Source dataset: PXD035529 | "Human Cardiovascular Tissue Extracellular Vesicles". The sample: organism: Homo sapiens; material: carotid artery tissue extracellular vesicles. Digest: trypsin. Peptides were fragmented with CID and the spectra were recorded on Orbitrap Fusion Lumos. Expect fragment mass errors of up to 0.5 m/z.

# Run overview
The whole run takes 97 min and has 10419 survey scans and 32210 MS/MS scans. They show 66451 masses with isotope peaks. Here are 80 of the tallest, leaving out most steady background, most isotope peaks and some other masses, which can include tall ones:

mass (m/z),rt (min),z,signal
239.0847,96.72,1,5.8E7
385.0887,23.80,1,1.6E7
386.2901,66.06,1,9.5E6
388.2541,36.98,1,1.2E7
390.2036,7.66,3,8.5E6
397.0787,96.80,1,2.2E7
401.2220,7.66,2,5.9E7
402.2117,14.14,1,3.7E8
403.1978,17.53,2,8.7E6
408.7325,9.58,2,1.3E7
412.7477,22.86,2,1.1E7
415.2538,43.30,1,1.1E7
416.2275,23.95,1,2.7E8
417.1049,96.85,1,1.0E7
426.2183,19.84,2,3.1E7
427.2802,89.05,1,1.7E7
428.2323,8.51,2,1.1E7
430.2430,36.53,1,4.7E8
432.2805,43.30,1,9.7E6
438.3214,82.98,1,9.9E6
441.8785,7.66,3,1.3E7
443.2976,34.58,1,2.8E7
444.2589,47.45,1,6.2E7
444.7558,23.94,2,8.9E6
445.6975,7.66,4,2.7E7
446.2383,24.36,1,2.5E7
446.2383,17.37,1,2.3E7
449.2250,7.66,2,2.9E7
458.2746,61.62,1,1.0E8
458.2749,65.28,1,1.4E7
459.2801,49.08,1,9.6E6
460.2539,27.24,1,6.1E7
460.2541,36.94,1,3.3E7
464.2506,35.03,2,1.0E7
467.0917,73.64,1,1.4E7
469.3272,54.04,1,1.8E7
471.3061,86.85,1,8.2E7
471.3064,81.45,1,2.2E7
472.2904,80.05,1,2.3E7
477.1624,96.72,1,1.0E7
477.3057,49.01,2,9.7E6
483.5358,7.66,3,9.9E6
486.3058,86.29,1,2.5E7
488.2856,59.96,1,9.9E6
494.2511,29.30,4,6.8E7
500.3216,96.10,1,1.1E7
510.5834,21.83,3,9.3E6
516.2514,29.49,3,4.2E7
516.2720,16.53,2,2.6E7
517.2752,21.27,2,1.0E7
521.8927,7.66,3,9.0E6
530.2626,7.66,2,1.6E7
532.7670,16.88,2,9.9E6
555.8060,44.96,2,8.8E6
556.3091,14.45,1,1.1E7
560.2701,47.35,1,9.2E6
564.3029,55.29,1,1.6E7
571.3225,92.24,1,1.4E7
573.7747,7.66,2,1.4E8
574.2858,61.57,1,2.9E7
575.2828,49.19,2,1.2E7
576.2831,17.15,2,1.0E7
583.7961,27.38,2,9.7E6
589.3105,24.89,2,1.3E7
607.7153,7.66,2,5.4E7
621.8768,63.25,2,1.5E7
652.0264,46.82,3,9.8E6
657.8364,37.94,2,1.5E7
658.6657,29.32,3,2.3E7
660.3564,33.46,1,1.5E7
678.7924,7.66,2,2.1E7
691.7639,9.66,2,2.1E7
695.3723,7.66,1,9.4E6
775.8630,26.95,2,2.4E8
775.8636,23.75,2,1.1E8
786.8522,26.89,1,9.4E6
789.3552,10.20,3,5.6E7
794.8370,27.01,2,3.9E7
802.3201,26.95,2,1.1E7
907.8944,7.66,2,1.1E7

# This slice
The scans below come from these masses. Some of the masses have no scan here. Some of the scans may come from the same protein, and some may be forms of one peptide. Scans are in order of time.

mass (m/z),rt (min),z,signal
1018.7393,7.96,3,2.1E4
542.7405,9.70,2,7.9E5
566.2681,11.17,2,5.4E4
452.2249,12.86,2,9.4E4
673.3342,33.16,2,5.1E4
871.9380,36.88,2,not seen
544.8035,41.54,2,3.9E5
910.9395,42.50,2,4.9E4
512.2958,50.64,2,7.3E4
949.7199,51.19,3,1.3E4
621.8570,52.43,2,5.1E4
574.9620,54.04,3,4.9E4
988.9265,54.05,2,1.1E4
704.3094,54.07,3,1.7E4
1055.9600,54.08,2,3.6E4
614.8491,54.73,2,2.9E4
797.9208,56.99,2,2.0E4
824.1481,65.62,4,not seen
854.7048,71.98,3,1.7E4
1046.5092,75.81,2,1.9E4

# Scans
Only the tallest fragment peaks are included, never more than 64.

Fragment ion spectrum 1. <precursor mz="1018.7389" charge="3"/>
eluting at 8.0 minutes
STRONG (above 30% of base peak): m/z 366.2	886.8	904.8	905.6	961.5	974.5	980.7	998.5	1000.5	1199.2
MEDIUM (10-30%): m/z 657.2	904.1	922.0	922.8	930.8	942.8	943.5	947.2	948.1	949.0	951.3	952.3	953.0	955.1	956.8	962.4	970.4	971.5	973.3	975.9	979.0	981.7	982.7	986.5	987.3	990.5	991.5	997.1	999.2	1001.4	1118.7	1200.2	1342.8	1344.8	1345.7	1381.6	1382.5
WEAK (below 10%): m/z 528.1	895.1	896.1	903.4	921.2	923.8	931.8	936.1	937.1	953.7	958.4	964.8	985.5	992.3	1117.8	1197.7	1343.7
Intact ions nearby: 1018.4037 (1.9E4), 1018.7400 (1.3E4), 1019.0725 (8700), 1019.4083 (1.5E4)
Peak assignments: none
Proposed sequence: none found

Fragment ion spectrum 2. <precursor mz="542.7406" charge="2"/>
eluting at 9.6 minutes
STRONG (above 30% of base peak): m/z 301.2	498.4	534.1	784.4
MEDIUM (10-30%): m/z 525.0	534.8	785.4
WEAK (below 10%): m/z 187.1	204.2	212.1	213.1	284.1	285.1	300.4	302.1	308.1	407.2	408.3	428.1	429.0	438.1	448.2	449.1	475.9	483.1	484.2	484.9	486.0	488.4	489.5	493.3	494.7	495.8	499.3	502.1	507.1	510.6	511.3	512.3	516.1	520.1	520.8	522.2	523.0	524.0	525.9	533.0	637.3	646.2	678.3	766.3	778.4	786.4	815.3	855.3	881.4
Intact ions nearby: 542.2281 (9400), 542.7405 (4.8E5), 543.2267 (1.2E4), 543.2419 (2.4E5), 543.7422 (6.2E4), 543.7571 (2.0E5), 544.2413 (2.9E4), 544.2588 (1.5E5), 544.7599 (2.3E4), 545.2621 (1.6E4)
Peak assignments: none
Proposed sequence: none found

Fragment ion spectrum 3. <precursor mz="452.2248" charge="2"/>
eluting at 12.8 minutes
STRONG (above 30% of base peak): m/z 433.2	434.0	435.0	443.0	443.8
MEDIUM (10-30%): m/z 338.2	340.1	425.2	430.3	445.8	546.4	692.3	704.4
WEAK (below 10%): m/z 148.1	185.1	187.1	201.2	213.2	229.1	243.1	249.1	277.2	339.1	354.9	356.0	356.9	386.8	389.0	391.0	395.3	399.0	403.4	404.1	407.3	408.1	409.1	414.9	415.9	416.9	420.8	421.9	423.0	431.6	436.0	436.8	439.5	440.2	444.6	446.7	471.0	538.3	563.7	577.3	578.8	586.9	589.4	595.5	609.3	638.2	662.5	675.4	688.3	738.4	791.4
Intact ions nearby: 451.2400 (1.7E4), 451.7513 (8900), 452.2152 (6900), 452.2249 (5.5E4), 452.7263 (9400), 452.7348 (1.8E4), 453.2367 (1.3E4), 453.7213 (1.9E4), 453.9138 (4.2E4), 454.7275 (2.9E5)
Peak assignments: 148.1 -> y1 | 277.2 -> y2 | 433.2 -> y3 | 546.4 -> y4 | 675.4 -> y5 | 338.2 -> y5^2 | 229.1 -> b2 | 340.1 -> b3-H2O | 609.3 -> b5-H2O | 738.4 -> b6-H2O | 201.2 -> a2 | 443.0 -> precursor-H2O^2
Proposed sequence: EVEIREE
Reliability: high
Lower-ranked matches: none in contention
From: Mannosyl-oligosaccharide 1,2-alpha-mannosidase IA (MAN1A1, P33908)

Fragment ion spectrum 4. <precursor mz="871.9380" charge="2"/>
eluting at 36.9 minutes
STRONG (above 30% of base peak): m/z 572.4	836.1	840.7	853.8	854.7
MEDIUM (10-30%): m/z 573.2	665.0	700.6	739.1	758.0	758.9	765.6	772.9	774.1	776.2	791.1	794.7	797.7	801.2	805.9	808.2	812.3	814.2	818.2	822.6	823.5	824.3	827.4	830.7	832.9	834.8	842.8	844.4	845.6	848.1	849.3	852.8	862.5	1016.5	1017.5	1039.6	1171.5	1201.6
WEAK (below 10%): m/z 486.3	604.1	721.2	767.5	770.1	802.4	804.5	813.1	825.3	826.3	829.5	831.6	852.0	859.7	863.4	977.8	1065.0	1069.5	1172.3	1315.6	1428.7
Peak assignments: 572.4 -> y5 | 1016.5 -> y9 | 1201.6 -> y11 | 1428.7 -> y13 | 1171.5 -> b11 | 1039.6 -> b10-NH3 | 573.2 -> y5 13C | 1172.3 -> b11 13C
Proposed sequence: NLSNLGQSQNDPLNTK
Reliability: high
Lower-ranked matches: none in contention
From: Ig-like domain-containing protein,Transglutaminase-like superfamily protein (NCTC503_01909, A0A4U9RJ84, Hathewaya histolytica)

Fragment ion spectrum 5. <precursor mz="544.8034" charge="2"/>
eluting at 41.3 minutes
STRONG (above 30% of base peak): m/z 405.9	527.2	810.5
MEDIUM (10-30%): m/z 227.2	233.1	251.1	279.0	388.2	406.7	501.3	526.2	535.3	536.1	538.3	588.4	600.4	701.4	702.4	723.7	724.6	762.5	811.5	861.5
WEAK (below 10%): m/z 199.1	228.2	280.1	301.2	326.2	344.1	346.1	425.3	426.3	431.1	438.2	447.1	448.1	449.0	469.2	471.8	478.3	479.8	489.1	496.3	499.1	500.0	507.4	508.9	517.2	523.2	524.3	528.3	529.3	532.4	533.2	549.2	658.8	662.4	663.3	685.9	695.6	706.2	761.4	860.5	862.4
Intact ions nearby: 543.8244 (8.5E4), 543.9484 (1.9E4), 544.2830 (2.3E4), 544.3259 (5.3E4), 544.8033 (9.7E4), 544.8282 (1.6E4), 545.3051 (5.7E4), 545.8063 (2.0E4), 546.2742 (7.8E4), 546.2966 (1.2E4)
Peak assignments: 301.2 -> y3 | 388.2 -> y4 | 501.3 -> y5 | 600.4 -> y6 | 810.5 -> y8 | 405.9 -> y8^2 | 279.0 -> b2 | 588.4 -> b5 | 701.4 -> b6 | 251.1 -> a2 | 702.4 -> b6 13C | 811.5 -> y8 13C
Proposed sequence: YDPIVLSPGK
Reliability: very high
Lower-ranked matches: none in contention
From: N-acetylmuramoyl-L-alanine amidase (amiC_1, A0A4U9RSF8, Hathewaya histolytica)

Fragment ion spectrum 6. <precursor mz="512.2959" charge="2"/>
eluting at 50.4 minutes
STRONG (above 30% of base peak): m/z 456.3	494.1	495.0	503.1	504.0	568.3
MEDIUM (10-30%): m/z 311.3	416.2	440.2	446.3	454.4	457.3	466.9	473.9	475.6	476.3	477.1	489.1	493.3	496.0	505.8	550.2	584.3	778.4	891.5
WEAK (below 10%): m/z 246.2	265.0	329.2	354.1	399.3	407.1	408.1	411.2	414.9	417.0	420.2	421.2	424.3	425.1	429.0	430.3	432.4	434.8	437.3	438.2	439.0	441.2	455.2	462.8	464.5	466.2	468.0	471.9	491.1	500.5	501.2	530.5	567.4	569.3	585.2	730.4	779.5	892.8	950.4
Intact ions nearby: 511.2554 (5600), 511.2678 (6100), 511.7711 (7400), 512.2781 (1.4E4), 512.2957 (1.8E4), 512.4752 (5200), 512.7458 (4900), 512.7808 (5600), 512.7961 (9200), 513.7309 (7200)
Peak assignments: none
Proposed sequence: unknown

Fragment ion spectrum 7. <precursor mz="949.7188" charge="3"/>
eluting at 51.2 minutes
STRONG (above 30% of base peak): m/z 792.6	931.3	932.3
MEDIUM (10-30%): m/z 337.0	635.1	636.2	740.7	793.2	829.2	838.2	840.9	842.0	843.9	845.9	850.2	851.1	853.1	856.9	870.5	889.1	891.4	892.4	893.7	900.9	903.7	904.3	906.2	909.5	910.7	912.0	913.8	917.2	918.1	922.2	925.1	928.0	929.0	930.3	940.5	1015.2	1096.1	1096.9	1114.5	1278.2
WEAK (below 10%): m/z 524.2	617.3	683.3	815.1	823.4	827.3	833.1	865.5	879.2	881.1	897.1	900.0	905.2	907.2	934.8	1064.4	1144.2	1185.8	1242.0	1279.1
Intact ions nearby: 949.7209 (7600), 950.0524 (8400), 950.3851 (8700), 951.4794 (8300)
Peak assignments: 917.2 -> y8 | 792.6 -> b16^2 | 843.9 -> b17^2
Proposed sequence: NVTDPTCPSLSPGVSQCFPDCVCEDAY
Reliability: low
Lower-ranked matches: none in contention
From: N-acetylglucosamine-6-sulfatase (GNS, P15586), if the peptide is right

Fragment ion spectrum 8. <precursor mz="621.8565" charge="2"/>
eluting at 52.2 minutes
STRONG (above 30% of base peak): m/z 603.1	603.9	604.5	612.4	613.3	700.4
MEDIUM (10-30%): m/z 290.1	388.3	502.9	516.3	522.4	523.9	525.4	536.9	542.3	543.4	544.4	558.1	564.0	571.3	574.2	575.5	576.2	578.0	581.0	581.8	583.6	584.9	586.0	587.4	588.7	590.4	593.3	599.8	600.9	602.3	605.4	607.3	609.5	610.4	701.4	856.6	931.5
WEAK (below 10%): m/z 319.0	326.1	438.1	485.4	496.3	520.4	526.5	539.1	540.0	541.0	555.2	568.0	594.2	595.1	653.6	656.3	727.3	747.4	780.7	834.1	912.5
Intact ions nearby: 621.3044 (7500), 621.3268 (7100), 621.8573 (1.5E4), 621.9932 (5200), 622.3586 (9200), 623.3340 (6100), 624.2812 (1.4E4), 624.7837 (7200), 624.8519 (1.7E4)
Peak assignments: 388.3 -> y4 | 516.3 -> y6 | 587.4 -> y7 | 700.4 -> y8 | 856.6 -> y10 | 543.4 -> b6 | 656.3 -> b7 | 727.3 -> b8 | 912.5 -> b11 | 525.4 -> b6-H2O | 612.4 -> precursor-H2O^2 | 544.4 -> b6 13C | 701.4 -> y8 13C
Proposed sequence: GLTDGVIAAGGALK
Reliability: very high
Lower-ranked matches: none in contention
From: Phage protein (NCTC503_02174, A0A4U9RQF1, Hathewaya histolytica)

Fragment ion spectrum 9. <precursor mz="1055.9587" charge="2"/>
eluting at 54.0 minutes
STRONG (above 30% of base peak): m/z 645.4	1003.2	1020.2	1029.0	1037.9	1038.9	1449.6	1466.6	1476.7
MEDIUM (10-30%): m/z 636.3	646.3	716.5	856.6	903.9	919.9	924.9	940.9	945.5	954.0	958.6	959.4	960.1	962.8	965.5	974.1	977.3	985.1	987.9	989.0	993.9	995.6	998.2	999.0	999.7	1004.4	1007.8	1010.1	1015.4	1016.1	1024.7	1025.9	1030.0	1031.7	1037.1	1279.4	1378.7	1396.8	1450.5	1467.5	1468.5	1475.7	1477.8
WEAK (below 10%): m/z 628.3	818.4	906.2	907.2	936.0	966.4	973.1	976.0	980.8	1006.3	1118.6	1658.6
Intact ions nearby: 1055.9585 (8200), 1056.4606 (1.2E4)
Peak assignments: 645.4 -> y6 | 716.5 -> y7 | 1003.2 -> y9 | 1378.7 -> y12 | 1475.7 -> y13 | 636.3 -> b5 | 1466.6 -> b12 | 628.3 -> y6-NH3 | 977.3 -> b8-NH3 | 1449.6 -> b12-NH3 | 646.3 -> y6 13C | 1450.5 -> b12-NH3 13C | 1467.5 -> b12 13C
Proposed sequence: DYNENPNFNWTAPTNGEK
Reliability: high
Lower-ranked matches: none in contention
From: N-acetylmuramoyl-L-alanine amidase (amiC_1, A0A4U9RSF8, Hathewaya histolytica)

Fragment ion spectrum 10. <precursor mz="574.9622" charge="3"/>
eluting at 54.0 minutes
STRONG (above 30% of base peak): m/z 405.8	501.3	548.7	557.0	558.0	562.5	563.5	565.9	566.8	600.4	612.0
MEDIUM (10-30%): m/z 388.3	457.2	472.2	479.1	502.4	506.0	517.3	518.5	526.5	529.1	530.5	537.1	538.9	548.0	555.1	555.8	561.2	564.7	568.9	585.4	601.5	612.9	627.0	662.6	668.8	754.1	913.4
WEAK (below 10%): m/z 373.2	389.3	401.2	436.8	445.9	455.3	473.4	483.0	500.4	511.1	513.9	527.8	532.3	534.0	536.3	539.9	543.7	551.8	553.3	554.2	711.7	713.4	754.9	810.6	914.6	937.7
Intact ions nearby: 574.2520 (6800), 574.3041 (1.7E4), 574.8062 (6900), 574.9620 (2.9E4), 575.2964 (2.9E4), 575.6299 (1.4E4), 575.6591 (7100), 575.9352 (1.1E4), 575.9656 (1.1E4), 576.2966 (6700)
Against scan 5, this peptide measures about 634.27 Da heavier. Shared peaks include that scan's y4, y5, y6, y8 and y8^2. Shifted by that mass: scan 5's b2 to 913.4 (b7 here).
Peak assignments: 388.3 -> y4 | 501.3 -> y5 | 600.4 -> y6 | 713.4 -> y7 | 810.6 -> y8 | 405.8 -> y8^2 | 754.1 -> y13^2 | 479.1 -> b4 | 913.4 -> b7 | 457.2 -> b7^2 | 506.0 -> b8^2 | 562.5 -> b9^2 | 612.0 -> b10^2 | 502.4 -> y5 13C | 601.5 -> y6 13C
Proposed sequence: TDDFRYDPIVLSPGK
Reliability: very high
Lower-ranked matches: none in contention
From: N-acetylmuramoyl-L-alanine amidase (amiC_1, A0A4U9RSF8, Hathewaya histolytica)

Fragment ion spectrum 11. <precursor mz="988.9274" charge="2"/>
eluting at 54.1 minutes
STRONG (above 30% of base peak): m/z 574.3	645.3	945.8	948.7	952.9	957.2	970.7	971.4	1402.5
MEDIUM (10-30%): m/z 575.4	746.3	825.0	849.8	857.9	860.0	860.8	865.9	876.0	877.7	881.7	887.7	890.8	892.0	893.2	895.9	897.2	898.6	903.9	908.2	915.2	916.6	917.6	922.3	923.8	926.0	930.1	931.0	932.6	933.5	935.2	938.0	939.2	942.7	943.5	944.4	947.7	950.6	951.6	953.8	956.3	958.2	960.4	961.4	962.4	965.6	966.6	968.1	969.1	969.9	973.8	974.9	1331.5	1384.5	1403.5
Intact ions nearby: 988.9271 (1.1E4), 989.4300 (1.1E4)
Peak assignments: 574.3 -> y6 | 645.3 -> y7 | 746.3 -> y8 | 932.6 -> y9 | 931.0 -> y17^2 | 1331.5 -> b11 | 1402.5 -> b12 | 1384.5 -> b12-H2O | 575.4 -> y6 13C | 933.5 -> y9 13C | 1403.5 -> b12 13C
Proposed sequence: DYSESSNFNWTAPTSGGR with an M+1 precursor
Reliability: moderate
Lower-ranked matches: none in contention
From: N-acetylmuramoyl-L-alanine amidase (amiC_1, A0A4U9RSF8, Hathewaya histolytica), if the peptide is right

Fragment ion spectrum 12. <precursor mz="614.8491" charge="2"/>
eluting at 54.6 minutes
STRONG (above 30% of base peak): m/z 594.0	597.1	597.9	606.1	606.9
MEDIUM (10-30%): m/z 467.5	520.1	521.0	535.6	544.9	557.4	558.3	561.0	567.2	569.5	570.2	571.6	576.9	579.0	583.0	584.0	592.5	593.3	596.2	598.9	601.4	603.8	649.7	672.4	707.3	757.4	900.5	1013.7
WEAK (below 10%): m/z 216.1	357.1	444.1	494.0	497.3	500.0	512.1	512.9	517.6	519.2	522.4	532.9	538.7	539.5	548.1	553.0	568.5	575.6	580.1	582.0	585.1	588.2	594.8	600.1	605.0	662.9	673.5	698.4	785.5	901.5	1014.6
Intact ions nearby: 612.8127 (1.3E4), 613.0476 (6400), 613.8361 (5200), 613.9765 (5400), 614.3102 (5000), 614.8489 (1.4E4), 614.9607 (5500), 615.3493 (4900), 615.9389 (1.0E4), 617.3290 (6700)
Peak assignments: 601.4 -> y5 | 672.4 -> y6 | 785.5 -> y7 | 900.5 -> y8 | 1013.7 -> y9 | 216.1 -> b2 | 557.4 -> b5 | 606.1 -> precursor-H2O^2 | 901.5 -> y8 13C | 1014.6 -> y9 13C
Proposed sequence: TNLDLANNILK
Reliability: very high
Lower-ranked matches: none in contention
From: Ig-like domain-containing protein,Transglutaminase-like superfamily protein (NCTC503_01909, A0A4U9RJ84, Hathewaya histolytica)

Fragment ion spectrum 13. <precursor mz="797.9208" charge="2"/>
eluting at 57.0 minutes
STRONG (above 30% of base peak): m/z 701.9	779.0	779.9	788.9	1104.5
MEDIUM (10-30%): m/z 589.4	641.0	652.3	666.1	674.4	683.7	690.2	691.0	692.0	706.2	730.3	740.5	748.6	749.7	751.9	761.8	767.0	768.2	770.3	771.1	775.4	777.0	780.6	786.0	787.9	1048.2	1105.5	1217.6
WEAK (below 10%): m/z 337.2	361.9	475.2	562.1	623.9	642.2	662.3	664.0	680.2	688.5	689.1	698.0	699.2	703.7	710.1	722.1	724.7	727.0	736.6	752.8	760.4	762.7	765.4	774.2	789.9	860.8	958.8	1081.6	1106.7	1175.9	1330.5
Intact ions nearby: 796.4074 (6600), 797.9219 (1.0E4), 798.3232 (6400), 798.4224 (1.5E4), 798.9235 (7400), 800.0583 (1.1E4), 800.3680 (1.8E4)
Peak assignments: 475.2 -> y4 | 589.4 -> y5 | 690.2 -> y6 | 1104.5 -> y10 | 1217.6 -> y11 | 691.0 -> y12^2 | 774.2 -> b7-H2O | 1330.5 -> b12-NH3 | 788.9 -> precursor-H2O^2 | 1105.5 -> y10 13C
Proposed sequence: ITYLGEDITNLNTK
Reliability: very high
Lower-ranked matches: none in contention
From: Ig-like domain-containing protein,Transglutaminase-like superfamily protein (NCTC503_01909, A0A4U9RJ84, Hathewaya histolytica)

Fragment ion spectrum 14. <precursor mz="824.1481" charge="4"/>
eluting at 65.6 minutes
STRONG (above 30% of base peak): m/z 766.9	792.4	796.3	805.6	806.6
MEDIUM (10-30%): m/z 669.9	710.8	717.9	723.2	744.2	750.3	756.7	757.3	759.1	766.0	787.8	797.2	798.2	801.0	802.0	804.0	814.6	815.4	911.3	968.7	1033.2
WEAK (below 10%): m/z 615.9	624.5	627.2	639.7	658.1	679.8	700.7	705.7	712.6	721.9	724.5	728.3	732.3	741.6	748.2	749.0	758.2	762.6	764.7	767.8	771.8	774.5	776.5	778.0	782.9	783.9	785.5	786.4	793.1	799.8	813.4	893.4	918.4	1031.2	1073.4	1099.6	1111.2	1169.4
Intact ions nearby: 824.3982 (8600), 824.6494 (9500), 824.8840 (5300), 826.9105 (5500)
Peak assignments: 918.4 -> y8 | 744.2 -> y14^2 | 801.0 -> y15^2 | 911.3 -> y17^2 | 968.7 -> y18^2 | 766.0 -> b15^2 | 813.4 -> b8-H2O
Proposed sequence: FGSAM[+15.9949]AHLGDLNQDGYNDIAIGVPFAGKDQR
Reliability: high
Lower-ranked matches: none in contention
From: Integrin alpha-8 (ITGA8, P53708)

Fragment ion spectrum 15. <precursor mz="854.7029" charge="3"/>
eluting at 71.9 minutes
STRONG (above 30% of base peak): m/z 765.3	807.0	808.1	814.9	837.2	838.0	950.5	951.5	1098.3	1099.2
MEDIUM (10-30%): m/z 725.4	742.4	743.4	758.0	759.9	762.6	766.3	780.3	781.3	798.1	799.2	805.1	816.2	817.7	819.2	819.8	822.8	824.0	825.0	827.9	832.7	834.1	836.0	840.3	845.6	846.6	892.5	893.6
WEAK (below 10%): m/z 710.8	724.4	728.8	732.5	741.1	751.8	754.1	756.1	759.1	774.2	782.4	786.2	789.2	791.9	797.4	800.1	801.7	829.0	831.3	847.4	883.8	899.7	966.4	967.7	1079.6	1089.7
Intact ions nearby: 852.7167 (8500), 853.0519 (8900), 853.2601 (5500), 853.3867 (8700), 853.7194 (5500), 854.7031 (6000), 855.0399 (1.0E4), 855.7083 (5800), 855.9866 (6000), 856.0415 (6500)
Peak assignments: 765.3 -> y6 | 950.5 -> y8 | 1098.3 -> y19^2 | 780.3 -> b7 | 966.4 -> b9 | 807.0 -> b14^2 | 766.3 -> y6 13C
Proposed sequence: GFYPSDISVEWESN[+0.9840]GQPEN[+0.9840]NYK
Reliability: very low
Lower-ranked matches: GFYPSDISVEWESN[+0.9840]GQPENN[+0.9840]YK (very low)
From: Immunoglobulin heavy constant gamma 2 (IGHG2, P01859), if the peptide is right

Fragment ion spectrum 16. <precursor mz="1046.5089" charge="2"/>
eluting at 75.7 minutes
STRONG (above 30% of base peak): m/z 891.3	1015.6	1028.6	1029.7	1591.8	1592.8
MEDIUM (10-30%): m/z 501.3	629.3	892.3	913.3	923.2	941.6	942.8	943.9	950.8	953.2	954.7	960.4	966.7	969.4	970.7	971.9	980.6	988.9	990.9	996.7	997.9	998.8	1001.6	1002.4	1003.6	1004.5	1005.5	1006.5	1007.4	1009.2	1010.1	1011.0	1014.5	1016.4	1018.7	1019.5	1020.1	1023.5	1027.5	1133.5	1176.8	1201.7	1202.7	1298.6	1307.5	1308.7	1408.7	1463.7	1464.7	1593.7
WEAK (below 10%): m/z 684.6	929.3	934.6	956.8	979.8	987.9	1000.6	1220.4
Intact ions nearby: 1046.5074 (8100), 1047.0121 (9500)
Peak assignments: 501.3 -> y4 | 629.3 -> y5 | 891.3 -> y7 | 1004.5 -> y8 | 1133.5 -> y9 | 1220.4 -> y10 | 1307.5 -> y11 | 1408.7 -> y12 | 1201.7 -> b11 | 1463.7 -> b13 | 1591.8 -> b14 | 941.6 -> b9-H2O | 1298.6 -> b12-H2O | 892.3 -> y7 13C | 1202.7 -> b11 13C | 1464.7 -> b13 13C | 1592.8 -> b14 13C
Proposed sequence: VTELQLTSSELDFQPQQE
Reliability: high
Lower-ranked matches: none in contention
From: Phospholipid transfer protein (PLTP, P55058)

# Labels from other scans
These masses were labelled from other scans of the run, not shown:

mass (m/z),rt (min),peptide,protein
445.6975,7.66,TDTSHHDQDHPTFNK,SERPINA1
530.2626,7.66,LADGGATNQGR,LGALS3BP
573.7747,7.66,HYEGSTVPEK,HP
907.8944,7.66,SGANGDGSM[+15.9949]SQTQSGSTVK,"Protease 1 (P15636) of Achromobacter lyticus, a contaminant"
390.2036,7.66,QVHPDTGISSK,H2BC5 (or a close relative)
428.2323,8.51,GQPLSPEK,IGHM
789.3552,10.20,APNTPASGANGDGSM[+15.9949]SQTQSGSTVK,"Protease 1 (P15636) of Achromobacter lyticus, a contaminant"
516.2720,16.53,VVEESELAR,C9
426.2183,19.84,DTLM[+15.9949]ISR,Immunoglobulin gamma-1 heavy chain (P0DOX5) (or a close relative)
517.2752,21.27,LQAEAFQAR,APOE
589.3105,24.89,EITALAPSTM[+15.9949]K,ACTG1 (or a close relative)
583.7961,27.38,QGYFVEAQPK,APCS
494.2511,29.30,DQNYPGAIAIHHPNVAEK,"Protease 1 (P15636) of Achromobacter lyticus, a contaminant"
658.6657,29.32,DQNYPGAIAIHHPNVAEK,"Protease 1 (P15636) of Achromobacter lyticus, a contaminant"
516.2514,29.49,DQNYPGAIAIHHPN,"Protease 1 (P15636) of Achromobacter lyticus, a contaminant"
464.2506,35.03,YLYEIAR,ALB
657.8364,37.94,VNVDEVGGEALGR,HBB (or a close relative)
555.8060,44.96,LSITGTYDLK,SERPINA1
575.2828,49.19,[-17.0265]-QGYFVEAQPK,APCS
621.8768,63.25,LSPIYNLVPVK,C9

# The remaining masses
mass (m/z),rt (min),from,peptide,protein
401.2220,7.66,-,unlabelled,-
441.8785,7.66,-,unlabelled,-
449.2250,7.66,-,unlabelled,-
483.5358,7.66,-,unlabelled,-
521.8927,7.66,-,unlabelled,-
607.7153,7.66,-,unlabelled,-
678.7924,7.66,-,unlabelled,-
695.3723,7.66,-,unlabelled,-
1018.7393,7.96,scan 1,unlabelled,-
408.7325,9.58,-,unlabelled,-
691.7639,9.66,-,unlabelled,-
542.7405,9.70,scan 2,unlabelled,-
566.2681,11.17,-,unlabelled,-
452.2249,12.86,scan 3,EVEIREE,MAN1A1
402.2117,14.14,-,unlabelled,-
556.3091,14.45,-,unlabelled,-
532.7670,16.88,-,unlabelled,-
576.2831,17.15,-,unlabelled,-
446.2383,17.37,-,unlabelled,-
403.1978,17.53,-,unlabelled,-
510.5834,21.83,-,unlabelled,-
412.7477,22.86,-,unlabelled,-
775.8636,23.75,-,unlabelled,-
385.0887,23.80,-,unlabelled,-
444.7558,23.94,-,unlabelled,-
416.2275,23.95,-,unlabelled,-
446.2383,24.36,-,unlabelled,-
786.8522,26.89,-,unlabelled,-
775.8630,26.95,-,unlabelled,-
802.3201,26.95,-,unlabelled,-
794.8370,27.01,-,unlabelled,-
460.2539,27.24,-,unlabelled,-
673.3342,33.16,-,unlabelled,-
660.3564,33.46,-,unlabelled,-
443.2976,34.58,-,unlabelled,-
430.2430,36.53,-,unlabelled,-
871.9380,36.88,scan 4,NLSNLGQSQNDPLNTK,"Ig-like domain-containing protein,Transglutaminase-like superfamily protein (A0A4U9RJ84)"
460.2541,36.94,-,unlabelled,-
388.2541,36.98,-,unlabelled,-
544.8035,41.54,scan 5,YDPIVLSPGK,N-acetylmuramoyl-L-alanine amidase (A0A4U9RSF8)
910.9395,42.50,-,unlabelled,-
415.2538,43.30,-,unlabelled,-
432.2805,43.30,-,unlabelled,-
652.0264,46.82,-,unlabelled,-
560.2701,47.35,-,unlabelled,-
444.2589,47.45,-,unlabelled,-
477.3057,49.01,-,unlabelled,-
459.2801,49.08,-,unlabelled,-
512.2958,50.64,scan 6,unlabelled,-
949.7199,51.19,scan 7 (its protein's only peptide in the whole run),NVTDPTCPSLSPGVSQCFPDCVCEDAY (uncertain),"GNS, if the peptide is right (rests on one peptide)"
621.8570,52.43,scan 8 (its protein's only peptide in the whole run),GLTDGVIAAGGALK,Phage protein (A0A4U9RQF1) (rests on one peptide)
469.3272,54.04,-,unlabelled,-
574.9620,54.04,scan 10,TDDFRYDPIVLSPGK,N-acetylmuramoyl-L-alanine amidase (A0A4U9RSF8)
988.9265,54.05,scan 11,DYSESSNFNWTAPTSGGR with an M+1 precursor (uncertain),"N-acetylmuramoyl-L-alanine amidase (A0A4U9RSF8), if the peptide is right"
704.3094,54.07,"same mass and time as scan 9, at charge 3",DYNENPNFNWTAPTNGEK,N-acetylmuramoyl-L-alanine amidase (A0A4U9RSF8)
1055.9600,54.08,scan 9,DYNENPNFNWTAPTNGEK,N-acetylmuramoyl-L-alanine amidase (A0A4U9RSF8)
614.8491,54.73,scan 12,TNLDLANNILK,"Ig-like domain-containing protein,Transglutaminase-like superfamily protein (A0A4U9RJ84)"
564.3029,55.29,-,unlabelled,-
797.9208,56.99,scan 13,ITYLGEDITNLNTK,"Ig-like domain-containing protein,Transglutaminase-like superfamily protein (A0A4U9RJ84)"
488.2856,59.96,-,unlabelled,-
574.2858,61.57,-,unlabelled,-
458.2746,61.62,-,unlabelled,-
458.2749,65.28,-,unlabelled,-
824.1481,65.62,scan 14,FGSAM[+15.9949]AHLGDLNQDGYNDIAIGVPFAGKDQR,ITGA8
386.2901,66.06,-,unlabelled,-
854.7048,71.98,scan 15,GFYPSDISVEWESN[+0.9840]GQPEN[+0.9840]NYK (only a guess),"IGHG2, if the peptide is right"
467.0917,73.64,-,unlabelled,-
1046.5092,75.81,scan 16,VTELQLTSSELDFQPQQE,PLTP
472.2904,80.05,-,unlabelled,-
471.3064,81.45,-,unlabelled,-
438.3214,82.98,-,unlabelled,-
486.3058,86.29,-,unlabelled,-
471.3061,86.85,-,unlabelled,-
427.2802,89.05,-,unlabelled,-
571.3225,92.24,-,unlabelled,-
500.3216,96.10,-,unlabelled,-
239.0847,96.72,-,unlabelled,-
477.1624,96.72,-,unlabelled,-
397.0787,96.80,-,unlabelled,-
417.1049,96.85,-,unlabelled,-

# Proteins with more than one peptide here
- Scans 4, 12 and 13: 3 peptides of Ig-like domain-containing protein,Transglutaminase-like superfamily protein (NCTC503_01909, A0A4U9RJ84, Hathewaya histolytica). These scans cover residues 197-212, 215-225 and 309-322 of its 695 residues.
- Scans 5, 9 and 10: 3 peptides of N-acetylmuramoyl-L-alanine amidase (amiC_1, A0A4U9RSF8, Hathewaya histolytica). These scans cover residues 390-407, 428-437 and 527-541 of its 1264 residues. Scan 11 may belong here too.